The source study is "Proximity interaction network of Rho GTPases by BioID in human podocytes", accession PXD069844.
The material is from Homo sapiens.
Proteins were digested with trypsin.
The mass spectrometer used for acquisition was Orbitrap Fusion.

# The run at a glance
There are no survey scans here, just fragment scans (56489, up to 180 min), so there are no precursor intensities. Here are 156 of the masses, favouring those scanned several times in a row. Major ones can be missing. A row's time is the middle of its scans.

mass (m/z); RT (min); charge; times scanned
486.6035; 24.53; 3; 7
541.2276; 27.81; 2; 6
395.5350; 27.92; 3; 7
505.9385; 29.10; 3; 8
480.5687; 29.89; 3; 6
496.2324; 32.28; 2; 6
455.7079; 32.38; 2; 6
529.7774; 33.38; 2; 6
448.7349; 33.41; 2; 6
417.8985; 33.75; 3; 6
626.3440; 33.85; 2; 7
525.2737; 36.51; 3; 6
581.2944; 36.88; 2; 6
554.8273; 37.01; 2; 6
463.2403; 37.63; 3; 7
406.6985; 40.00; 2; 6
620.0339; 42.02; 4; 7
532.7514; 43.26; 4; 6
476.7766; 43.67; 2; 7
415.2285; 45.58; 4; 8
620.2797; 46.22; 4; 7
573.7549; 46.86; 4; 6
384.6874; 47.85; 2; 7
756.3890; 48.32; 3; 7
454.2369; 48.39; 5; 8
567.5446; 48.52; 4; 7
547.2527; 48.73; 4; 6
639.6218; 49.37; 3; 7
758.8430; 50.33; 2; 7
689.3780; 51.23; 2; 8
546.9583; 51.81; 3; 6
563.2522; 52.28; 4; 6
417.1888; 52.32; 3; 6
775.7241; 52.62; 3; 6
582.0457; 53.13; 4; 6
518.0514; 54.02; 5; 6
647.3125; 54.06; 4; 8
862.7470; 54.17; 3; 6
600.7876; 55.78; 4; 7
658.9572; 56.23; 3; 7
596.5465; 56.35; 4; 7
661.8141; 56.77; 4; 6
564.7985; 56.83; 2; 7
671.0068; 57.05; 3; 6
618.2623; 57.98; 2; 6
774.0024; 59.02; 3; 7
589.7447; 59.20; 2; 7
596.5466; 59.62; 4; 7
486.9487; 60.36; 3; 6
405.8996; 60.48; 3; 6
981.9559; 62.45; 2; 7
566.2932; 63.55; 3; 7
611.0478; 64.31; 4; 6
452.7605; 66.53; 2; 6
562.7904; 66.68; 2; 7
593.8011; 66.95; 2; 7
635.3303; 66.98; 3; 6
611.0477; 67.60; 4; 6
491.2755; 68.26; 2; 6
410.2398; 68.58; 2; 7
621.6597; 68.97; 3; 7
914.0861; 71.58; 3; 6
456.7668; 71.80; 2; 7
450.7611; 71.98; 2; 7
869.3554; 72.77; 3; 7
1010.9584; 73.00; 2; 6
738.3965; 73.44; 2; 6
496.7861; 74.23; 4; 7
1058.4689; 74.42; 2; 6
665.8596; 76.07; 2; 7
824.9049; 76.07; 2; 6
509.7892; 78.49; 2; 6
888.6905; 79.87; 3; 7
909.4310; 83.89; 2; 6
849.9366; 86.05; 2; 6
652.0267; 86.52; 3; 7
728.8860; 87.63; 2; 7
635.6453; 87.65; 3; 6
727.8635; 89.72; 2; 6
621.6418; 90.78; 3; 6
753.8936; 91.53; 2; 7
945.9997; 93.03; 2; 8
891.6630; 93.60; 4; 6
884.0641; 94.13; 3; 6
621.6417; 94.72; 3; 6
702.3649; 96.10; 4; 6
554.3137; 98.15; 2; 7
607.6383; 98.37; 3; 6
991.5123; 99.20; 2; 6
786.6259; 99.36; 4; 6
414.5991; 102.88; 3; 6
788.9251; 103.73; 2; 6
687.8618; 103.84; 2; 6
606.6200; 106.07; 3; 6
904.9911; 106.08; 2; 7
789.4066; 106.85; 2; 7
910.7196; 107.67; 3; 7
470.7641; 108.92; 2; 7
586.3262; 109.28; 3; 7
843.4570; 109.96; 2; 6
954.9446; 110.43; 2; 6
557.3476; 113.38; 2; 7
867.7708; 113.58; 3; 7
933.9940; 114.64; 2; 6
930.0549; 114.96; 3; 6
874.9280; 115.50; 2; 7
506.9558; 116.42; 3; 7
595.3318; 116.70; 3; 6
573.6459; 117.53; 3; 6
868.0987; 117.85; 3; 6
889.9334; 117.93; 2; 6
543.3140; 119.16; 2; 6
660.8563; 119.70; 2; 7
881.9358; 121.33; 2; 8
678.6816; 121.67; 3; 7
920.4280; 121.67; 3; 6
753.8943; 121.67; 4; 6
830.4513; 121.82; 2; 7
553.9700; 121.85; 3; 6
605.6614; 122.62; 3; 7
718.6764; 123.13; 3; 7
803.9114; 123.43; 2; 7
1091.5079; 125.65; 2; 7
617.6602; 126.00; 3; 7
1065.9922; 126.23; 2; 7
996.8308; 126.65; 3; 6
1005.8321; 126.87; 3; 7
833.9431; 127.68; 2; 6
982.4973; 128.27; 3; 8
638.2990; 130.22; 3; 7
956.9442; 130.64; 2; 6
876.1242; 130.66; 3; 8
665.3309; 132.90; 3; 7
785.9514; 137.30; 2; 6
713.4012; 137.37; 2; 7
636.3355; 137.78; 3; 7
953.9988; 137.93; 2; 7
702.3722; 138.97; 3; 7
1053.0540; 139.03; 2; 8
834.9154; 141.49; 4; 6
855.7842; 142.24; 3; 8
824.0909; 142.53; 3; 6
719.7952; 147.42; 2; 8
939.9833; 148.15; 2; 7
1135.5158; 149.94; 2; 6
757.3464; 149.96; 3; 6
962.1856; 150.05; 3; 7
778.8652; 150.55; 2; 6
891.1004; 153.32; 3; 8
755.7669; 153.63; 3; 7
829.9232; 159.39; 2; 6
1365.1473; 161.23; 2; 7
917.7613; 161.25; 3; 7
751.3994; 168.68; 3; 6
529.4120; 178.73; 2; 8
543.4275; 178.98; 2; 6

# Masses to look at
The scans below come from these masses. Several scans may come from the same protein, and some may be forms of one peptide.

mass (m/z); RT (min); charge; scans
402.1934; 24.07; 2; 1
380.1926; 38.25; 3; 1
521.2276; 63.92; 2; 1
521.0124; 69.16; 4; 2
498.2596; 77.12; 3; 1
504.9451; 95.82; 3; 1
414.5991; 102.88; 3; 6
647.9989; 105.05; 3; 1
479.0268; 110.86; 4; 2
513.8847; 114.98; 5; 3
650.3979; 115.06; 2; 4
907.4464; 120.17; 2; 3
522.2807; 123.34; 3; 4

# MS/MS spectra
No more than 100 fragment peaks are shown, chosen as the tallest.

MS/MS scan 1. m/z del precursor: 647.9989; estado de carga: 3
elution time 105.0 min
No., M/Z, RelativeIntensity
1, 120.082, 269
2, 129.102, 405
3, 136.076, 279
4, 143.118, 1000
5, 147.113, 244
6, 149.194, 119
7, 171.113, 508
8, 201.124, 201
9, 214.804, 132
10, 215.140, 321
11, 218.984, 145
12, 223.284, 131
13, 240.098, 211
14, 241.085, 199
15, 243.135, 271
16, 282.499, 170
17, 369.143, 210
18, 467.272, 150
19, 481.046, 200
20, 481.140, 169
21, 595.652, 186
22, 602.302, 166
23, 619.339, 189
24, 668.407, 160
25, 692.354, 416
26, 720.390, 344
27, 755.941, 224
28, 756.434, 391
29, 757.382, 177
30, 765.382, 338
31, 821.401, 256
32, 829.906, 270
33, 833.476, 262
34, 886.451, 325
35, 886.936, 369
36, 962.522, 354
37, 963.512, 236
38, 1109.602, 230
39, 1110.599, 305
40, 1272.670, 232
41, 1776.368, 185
ID: GLLEEQYFELTQESKK (prob. 0.99)
Fragment matches: 143.118: a2; 171.113: b2; 692.354: y11-NH3²⁺; 129.102: y1-H2O; 962.522: y8; 720.390: y6; 765.382: y12²⁺; 886.451: y14²⁺; 215.140: int. LT; 1110.599: y9 isotope; 136.076: immonium Y; 243.135: int. LE; 829.906: y13²⁺; 120.082: immonium F; 833.476: y7; 821.401: y13-NH3²⁺; 147.113: y1; 1272.670: y10; 1109.602: y9; 619.339: y5

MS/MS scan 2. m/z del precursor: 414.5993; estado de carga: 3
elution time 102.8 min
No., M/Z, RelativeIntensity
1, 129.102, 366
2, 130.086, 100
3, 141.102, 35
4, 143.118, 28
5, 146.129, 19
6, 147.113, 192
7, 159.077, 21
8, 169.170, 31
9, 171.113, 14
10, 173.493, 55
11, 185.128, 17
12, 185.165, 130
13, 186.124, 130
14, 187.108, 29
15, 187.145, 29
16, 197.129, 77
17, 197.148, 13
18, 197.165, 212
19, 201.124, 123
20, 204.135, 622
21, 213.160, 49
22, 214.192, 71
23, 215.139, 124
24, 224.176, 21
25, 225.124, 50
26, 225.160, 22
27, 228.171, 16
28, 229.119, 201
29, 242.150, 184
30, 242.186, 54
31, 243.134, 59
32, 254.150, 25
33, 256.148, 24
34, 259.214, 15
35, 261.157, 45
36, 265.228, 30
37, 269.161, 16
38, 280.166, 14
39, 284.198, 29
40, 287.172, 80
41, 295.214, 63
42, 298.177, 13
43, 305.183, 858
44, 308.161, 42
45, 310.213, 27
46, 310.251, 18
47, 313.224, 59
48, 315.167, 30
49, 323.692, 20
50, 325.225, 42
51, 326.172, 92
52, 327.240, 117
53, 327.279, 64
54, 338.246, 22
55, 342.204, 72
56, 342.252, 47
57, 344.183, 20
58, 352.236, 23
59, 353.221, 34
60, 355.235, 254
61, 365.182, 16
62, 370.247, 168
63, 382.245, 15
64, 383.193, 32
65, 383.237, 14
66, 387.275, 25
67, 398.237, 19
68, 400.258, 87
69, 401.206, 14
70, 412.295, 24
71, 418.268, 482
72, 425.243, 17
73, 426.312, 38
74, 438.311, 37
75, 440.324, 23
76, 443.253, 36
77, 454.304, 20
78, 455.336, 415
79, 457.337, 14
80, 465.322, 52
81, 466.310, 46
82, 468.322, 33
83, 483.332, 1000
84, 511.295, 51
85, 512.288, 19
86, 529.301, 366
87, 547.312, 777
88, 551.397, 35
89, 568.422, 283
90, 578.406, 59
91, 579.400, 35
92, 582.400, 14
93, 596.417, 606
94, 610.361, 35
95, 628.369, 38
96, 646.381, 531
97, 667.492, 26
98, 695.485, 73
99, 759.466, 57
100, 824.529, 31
ID: KLAGILVELTGK (prob. 0.99)
Fragment matches: 483.332: b5; 305.183: y3; 547.312: y5; 204.135: y2; 596.417: b6; 646.381: y6; 418.268: y4; 455.336: a5; 529.301: y5-H2O; 129.102: y1-H2O; 568.422: a6; 355.235: int. LAGI; 229.119: int. VE; 147.113: y1; 242.150: int. LAG; 370.247: b4; 186.124: y2-H2O; 185.165: int. LV-CO; 215.139: int. LT; 201.124: y4-NH3²⁺; 130.086: y1-NH3; 326.172: int. ELT-H2O; 400.258: y4-H2O; 287.172: y3-H2O; 197.129: int. LT-H2O; 695.485: b7; 342.204: int. LVE; 214.192: a2; 295.214: b3-H2O; 578.406: b6-H2O; 313.224: b3; 243.134: int. EL; 759.466: y7; 242.186: b2; 465.322: b5-H2O; 225.124: int. EL-H2O; 213.160: int. LV; 342.252: a4; 466.310: b5-NH3; 628.369: y6-H2O; 443.253: int. VELT; 353.221: b4-NH3; 824.529: b8; 187.145: int. LT-CO; 187.108: y2-NH3; 284.198: int. GIL; 143.118: int. GI-CO; 667.492: a7; 352.236: b4-H2O; 225.160: b2-NH3; 224.176: b2-H2O; 159.077: int. TG; 344.183: int. ELT; 323.692: y6²⁺; 185.128: int. LA; 171.113: int. GI; 401.206: int. ELTG

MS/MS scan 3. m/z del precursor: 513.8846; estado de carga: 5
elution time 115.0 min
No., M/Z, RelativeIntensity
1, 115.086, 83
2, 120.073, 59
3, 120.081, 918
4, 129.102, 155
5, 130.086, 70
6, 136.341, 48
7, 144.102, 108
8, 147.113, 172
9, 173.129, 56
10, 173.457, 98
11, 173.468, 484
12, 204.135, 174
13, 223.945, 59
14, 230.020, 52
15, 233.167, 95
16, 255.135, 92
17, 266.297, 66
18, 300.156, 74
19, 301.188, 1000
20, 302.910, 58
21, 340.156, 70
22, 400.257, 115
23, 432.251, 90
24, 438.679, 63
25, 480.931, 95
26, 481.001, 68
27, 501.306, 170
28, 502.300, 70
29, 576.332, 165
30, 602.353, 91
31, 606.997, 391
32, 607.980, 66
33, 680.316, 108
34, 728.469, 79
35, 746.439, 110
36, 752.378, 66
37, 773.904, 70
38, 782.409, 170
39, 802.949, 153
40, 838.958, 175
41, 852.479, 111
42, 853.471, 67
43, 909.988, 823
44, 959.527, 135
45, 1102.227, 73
ID: AAINKHIQTLRDWGVDVFTVPGK (prob. 0.90)
Fragment matches: 301.188: y3; 120.081: immonium F; 909.988: b16²⁺; 606.997: b16³⁺; 204.135: y2; 147.113: y1; 501.306: y5; 129.102: y1-H2O; 802.949: b14²⁺; 959.527: b17²⁺; 400.257: y4; 852.479: b15²⁺; 115.086: a2; 130.086: y1-NH3

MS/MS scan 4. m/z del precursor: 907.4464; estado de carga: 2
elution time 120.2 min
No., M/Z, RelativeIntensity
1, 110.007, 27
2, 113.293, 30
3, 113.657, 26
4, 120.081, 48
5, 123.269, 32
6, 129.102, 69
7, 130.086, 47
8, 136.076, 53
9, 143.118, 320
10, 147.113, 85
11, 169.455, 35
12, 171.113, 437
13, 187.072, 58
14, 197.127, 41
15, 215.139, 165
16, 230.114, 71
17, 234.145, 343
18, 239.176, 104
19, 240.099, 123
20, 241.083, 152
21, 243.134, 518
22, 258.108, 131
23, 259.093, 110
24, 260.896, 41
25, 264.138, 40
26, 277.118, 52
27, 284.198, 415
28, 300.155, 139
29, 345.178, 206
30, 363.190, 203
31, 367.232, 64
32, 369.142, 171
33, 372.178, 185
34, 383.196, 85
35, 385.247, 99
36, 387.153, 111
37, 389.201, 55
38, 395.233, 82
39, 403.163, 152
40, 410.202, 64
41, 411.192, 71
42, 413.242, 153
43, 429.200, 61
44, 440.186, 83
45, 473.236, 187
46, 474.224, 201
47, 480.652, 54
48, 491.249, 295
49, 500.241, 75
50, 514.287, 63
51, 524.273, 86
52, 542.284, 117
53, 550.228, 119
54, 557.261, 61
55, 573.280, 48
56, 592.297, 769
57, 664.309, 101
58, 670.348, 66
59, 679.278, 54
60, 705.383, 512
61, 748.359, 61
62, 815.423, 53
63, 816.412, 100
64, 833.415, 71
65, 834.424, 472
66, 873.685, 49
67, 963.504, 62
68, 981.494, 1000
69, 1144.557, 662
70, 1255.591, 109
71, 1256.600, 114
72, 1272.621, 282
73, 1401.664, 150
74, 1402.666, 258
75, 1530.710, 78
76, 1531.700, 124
Relative to scan 1, this peptide measures about 128.10 Da lighter. Shared peaks include scan 1's b2 and y1. Moved by the same mass: scan 1's y5 to 491.249 (y4 here), y6 to 592.297 (y5 here), y7 to 705.383 (y6 here), y8 to 834.424 (y7 here), y9 to 981.494 (y8 here).
ID: GLLEEQYFELTQESK (prob. 0.99)
Fragment matches: 981.494: y8; 592.297: y5; 1144.557: y9; 243.134: int. LE; 705.383: y6; 834.424: y7; 171.113: b2; 284.198: b3; 234.145: y2; 143.118: a2; 491.249: y4; 1272.621: y10; 345.178: y3-H2O; 363.190: y3; 474.224: y4-NH3; 473.236: y4-H2O; 372.178: int. LEE; 369.142: int. EEQ-H2O; 215.139: int. LT; 413.242: b4; 241.083: int. EE-H2O; 1401.664: y11; 258.108: int. EQ; 1531.700: y12 isotope; 240.099: int. EQ-H2O; 542.284: b5; 1256.600: y10-NH3 isotope; 387.153: int. EEQ; 259.093: int. EE; 1255.591: y10-NH3; 816.412: y7-H2O; 385.247: a4; 524.273: b5-H2O; 147.113: y1; 440.186: int. YFE; 395.233: b4-H2O; 1530.710: y12; 500.241: int. LEEQ; 230.114: int. TQ; 833.415: b7; 129.102: y1-H2O; 670.348: b6; 514.287: a5; 136.076: immonium Y; 277.118: int. FE; 120.081: immonium F; 130.086: y1-NH3

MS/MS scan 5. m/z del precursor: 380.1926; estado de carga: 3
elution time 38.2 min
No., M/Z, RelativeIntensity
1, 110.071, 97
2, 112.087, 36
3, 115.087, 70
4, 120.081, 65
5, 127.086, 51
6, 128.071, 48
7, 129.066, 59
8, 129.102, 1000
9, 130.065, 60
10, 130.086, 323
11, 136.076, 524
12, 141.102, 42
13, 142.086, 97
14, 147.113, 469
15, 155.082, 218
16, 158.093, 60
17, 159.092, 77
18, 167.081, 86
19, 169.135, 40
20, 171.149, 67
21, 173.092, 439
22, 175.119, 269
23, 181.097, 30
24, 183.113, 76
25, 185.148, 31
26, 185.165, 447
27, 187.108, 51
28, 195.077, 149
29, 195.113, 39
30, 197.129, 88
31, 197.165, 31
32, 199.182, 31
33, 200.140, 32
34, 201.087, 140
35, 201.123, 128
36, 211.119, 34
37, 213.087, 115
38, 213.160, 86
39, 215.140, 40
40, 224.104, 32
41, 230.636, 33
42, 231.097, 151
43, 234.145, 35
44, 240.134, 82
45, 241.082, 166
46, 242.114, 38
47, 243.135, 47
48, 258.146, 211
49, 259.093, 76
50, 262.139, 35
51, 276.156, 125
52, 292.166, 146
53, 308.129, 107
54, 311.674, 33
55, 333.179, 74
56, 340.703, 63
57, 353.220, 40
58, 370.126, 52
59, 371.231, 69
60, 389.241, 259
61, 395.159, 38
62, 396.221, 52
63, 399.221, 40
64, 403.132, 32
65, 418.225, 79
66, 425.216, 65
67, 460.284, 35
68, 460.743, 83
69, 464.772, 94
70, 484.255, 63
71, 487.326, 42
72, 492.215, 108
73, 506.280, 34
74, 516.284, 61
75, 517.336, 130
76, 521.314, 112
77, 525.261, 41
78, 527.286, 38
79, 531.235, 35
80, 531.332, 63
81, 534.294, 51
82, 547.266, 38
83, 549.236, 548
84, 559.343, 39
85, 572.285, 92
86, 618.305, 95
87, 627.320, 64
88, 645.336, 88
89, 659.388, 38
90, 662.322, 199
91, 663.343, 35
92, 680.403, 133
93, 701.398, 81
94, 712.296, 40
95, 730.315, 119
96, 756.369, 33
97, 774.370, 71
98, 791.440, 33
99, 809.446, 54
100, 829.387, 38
ID: AEEEYKLEK (prob. 0.99)
Fragment matches: 129.102: y1-H2O; 136.076: immonium Y; 147.113: y1; 173.092: a2; 130.086: y1-NH3; 389.241: y3; 258.146: y2-H2O; 201.087: b2; 680.403: y5; 517.336: y4; 276.156: y2; 460.743: y7-H2O²⁺; 371.231: y3-H2O; 340.703: y5²⁺; 809.446: y6; 396.221: y6-H2O²⁺; 534.294: int. EYKL; 525.261: y8-H2O²⁺; 791.440: y6-H2O

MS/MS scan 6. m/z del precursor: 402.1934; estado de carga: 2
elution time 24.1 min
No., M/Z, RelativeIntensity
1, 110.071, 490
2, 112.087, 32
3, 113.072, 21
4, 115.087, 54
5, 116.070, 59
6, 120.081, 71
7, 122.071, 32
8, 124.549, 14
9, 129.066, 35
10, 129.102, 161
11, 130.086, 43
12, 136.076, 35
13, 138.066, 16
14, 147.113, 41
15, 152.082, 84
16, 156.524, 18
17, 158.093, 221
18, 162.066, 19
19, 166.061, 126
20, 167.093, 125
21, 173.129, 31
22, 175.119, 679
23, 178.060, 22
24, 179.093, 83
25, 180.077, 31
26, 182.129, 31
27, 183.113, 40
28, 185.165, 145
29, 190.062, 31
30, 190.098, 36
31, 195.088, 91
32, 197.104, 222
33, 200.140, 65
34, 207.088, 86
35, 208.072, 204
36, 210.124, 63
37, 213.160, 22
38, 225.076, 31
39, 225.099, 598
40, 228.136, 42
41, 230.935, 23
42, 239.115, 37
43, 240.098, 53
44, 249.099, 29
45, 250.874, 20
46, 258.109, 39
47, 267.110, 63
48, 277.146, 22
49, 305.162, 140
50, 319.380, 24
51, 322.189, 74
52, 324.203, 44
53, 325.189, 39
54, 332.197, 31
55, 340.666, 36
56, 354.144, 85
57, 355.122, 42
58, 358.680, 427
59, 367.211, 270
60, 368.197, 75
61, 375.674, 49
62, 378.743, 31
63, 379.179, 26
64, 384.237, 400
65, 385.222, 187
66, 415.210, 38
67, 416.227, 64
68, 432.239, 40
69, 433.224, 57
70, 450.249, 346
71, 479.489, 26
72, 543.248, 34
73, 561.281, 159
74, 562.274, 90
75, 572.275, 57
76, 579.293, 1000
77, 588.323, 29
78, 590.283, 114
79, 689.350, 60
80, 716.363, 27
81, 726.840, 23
ID: unassigned

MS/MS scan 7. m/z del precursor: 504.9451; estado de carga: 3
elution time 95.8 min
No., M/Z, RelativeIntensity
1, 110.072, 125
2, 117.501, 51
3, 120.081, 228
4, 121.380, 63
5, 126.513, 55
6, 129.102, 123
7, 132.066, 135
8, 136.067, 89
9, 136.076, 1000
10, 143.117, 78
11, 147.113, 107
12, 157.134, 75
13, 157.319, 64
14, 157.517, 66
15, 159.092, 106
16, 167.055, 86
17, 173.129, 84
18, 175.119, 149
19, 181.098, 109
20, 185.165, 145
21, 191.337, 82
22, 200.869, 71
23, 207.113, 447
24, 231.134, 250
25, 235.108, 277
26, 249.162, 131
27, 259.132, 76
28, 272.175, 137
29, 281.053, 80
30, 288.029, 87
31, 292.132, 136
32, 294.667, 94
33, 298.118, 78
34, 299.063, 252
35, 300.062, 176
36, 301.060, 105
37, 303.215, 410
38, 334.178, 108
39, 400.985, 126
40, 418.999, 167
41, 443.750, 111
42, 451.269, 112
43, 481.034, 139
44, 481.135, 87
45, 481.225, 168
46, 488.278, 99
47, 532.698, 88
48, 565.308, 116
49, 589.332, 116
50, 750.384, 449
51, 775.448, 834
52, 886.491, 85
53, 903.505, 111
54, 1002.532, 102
ID: YAVLYQPLFDKR (prob. 0.99)
Fragment matches: 136.076: immonium Y; 775.448: y6; 207.113: a2; 303.215: y2; 235.108: b2; 120.081: immonium F; 175.119: y1; 565.308: y4; 903.505: y7; 334.178: b3

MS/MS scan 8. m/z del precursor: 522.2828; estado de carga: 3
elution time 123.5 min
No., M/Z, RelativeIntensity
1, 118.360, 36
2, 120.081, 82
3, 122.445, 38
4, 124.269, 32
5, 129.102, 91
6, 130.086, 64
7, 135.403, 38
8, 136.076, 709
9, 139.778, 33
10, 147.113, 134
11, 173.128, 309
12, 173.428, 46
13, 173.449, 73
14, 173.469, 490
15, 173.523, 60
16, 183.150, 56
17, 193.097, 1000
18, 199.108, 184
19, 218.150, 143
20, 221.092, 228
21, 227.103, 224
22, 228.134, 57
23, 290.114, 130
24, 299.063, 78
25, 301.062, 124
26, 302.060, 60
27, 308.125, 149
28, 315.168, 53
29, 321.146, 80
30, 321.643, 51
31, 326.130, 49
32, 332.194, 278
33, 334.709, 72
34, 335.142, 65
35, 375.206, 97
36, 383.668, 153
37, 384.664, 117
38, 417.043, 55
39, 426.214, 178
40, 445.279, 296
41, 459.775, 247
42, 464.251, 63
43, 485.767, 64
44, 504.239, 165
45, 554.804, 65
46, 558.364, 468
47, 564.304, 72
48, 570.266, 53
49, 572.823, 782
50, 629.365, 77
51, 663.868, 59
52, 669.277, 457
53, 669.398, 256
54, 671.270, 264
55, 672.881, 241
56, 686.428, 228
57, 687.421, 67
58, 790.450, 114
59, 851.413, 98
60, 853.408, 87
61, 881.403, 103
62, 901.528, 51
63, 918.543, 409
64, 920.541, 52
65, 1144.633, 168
ID: no peptide assigned

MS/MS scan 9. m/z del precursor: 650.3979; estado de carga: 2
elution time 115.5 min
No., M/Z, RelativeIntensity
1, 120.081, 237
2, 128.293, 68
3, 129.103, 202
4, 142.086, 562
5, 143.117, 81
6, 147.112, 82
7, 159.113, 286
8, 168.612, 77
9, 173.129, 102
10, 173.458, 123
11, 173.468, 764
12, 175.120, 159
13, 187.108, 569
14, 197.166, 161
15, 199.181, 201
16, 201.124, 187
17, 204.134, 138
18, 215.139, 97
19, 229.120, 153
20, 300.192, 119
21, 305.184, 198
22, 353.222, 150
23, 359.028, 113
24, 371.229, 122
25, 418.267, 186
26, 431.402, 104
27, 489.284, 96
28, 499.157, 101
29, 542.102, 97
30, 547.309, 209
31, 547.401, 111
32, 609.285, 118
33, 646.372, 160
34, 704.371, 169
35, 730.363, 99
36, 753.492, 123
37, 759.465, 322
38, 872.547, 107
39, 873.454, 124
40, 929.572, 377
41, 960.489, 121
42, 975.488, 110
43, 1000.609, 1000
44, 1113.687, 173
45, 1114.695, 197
Against scan 2, the neutral mass is about 58.01 Da heavier. The peaks in common include scan 2's y1, y2, y3, y4, y5, y6 and y7. Shifted by that mass: scan 2's b2 to 300.192, b3 to 371.229, b7 to 753.492.
ID: K[+58.0055]LAGILVELTGK (prob. 0.75)
Fragment matches: 1000.609: y10; 187.108: y2-NH3; 929.572: y9; 759.465: y7; 159.113: a1; 547.309: y5; 129.103: y1-H2O; 305.184: y3; 1114.695: y11 isotope; 201.124: int. VE-CO; 418.267: y4; 1113.687: y11; 646.372: y6; 229.120: int. VE; 353.222: b3-H2O; 204.134: y2; 753.492: b7; 371.229: b3; 300.192: b2; 872.547: y8; 215.139: int. LT; 147.112: y1

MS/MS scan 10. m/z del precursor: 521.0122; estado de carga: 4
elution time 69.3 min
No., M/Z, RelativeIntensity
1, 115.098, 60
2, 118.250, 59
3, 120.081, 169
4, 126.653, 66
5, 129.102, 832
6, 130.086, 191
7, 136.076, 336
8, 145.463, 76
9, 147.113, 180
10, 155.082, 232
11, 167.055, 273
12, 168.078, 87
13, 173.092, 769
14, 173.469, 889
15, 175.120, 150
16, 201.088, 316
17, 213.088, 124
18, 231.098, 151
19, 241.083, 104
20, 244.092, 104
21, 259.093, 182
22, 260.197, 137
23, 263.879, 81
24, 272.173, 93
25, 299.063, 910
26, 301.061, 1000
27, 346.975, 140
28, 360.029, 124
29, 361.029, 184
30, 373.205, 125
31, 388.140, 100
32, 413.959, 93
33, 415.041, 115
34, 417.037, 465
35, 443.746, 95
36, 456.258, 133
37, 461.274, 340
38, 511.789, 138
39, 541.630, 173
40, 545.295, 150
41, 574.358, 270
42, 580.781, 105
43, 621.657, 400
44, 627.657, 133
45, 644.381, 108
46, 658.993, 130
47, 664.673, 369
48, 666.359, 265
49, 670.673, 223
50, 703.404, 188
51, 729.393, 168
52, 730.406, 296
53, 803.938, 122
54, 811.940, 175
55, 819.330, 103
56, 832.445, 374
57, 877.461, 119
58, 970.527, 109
Compared with scan 5, this peptide measures about 942.46 Da heavier. Shared peaks include that scan's b2 and y1. Shifted by that mass, divided by the ion's charge: that scan's y5²⁺ to 811.940 (y13²⁺ here).
ID: AEEEYKLEKEEEISNLK (prob. 0.99)
Fragment matches: 129.102: y1-H2O; 173.092: a2; 832.445: y7; 461.274: y4; 136.076: immonium Y; 201.088: b2; 730.406: y12²⁺; 574.358: y5; 666.359: y11²⁺; 670.673: y16³⁺; 130.086: y1-NH3; 703.404: y6; 147.113: y1; 811.940: y13²⁺; 541.630: y13³⁺; 545.295: y9²⁺; 260.197: y2; 627.657: y15³⁺

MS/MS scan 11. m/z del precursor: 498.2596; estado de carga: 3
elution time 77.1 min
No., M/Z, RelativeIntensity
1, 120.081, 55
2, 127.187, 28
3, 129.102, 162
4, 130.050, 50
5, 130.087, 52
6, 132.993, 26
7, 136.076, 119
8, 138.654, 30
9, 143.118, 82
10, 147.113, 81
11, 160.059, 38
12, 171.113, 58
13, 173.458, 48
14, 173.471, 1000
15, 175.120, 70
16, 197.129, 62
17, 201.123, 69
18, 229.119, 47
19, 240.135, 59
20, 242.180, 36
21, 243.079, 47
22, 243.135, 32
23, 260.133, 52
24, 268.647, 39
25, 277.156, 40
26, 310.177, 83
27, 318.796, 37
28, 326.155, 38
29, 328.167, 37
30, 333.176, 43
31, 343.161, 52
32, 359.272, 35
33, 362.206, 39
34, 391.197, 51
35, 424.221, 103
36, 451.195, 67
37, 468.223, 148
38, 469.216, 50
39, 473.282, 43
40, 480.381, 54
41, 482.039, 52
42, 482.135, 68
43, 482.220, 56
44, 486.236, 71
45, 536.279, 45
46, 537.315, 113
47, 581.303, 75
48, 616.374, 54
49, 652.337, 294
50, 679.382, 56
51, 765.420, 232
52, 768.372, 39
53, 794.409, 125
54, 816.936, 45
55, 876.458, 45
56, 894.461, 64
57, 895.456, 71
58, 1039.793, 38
ID: EKNNLEIDLNYK (prob. 0.99)
Fragment matches: 652.337: y5; 765.420: y6; 129.102: y1-H2O; 468.223: b4-H2O; 136.076: immonium Y; 537.315: y4; 424.221: y3; 310.177: y2; 147.113: y1; 581.303: b5-H2O; 486.236: b4; 894.461: y7; 240.135: b2-H2O; 130.087: y1-NH3; 343.161: int. DLN; 391.197: int. LNY; 876.458: y7-H2O

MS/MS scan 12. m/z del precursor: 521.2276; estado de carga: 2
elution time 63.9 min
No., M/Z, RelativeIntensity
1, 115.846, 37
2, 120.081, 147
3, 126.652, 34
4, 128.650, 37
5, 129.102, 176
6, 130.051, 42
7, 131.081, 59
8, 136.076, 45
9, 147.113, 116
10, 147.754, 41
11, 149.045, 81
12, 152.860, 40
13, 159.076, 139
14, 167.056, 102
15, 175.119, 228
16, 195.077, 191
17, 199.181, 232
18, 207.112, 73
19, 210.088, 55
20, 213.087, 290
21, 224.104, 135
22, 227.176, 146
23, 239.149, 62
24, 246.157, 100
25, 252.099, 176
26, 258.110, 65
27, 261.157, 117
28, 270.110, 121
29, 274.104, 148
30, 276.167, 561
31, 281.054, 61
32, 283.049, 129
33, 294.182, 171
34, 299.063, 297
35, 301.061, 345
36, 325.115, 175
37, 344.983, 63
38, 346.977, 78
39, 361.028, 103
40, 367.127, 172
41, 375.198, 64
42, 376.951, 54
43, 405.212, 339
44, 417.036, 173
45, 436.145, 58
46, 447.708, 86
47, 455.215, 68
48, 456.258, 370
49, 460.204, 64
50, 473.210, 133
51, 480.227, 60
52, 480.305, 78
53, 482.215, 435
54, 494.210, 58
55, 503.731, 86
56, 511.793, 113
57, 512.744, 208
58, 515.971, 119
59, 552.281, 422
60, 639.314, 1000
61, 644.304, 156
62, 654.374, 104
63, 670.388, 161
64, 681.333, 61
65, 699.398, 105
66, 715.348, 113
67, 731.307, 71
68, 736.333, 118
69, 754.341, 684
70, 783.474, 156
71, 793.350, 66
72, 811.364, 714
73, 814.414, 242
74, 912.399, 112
ID: [+42.0106]-STGDSFETR (prob. 0.99)
Fragment matches: 639.314: y5; 811.364: y7; 754.341: y6; 276.167: y2; 552.281: y4; 405.212: y3; 213.087: b2-H2O; 175.119: y1; 274.104: int. TGD; 120.081: immonium F; 159.076: int. TG; 270.110: b3-H2O; 736.333: y6-H2O; 447.708: y8-H2O²⁺; 793.350: y7-H2O; 131.081: int. TG-CO; 130.051: b1

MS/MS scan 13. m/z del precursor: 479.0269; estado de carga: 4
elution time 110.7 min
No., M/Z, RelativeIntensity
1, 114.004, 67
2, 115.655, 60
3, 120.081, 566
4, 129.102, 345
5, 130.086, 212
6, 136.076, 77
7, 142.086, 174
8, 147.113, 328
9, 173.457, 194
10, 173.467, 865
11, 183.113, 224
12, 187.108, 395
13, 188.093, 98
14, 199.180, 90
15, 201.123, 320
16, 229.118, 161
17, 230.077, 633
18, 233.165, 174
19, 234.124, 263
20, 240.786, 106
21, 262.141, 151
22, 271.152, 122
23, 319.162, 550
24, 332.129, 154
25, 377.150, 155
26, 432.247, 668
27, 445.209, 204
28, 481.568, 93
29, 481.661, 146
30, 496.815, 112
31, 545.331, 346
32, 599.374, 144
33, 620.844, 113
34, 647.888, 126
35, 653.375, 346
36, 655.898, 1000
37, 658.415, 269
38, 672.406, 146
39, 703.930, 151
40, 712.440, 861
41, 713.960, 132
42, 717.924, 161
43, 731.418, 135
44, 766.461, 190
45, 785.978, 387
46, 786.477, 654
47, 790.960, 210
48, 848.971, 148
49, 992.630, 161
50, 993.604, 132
ID: LDNFINRPVK[+58.0055]LIIGDK (prob. 0.70)
Fragment matches: 655.898: y11²⁺; 712.440: y12²⁺; 432.247: y4; 786.477: y13²⁺ isotope; 230.077: int. DN; 120.081: immonium F; 319.162: y3; 785.978: y13²⁺; 545.331: y5; 129.102: y1-H2O; 147.113: y1; 201.123: a2; 658.415: y6; 130.086: y1-NH3; 229.118: b2; 377.150: int. DNF; 703.930: y12-NH3²⁺; 262.141: y2; 271.152: int. NR

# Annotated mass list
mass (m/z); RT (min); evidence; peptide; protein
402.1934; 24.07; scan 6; unassigned; -
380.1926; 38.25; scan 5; AEEEYKLEK; ROCK1
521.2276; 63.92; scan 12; [+42.0106]-STGDSFETR; ROCK1
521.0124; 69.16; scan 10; AEEEYKLEKEEEISNLK; ROCK1
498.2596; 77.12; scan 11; EKNNLEIDLNYK; ROCK1
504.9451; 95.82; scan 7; YAVLYQPLFDKR; NAP1L1
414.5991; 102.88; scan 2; KLAGILVELTGK; birA of Escherichia coli, a contaminant
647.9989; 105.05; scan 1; GLLEEQYFELTQESKK; ROCK1
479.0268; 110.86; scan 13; LDNFINRPVK[+58.0055]LIIGDK (uncertain); birA of Escherichia coli, a contaminant, if the peptide is right
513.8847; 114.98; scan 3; AAINKHIQTLRDWGVDVFTVPGK; birA of Escherichia coli, a contaminant
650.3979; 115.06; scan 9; K[+58.0055]LAGILVELTGK (uncertain); birA of Escherichia coli, a contaminant, if the peptide is right
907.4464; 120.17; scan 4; GLLEEQYFELTQESK; ROCK1
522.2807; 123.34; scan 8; unassigned; -

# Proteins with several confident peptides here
- Scans 1, 4, 5, 10, 11 and 12: 6 peptides of Rho-associated protein kinase 1 (ROCK1, Q13464). These scans cover residues 2-10, 665-676, 907-922 and 969-985 of its 1354 residues.
- Scans 2 and 3: 2 peptides of Bifunctional ligase/repressor BirA (birA, P06709, Escherichia coli), a common contaminant. These scans cover residues 34-56 and 183-194 of its 321 residues. Scans 9 and 13 may belong here too.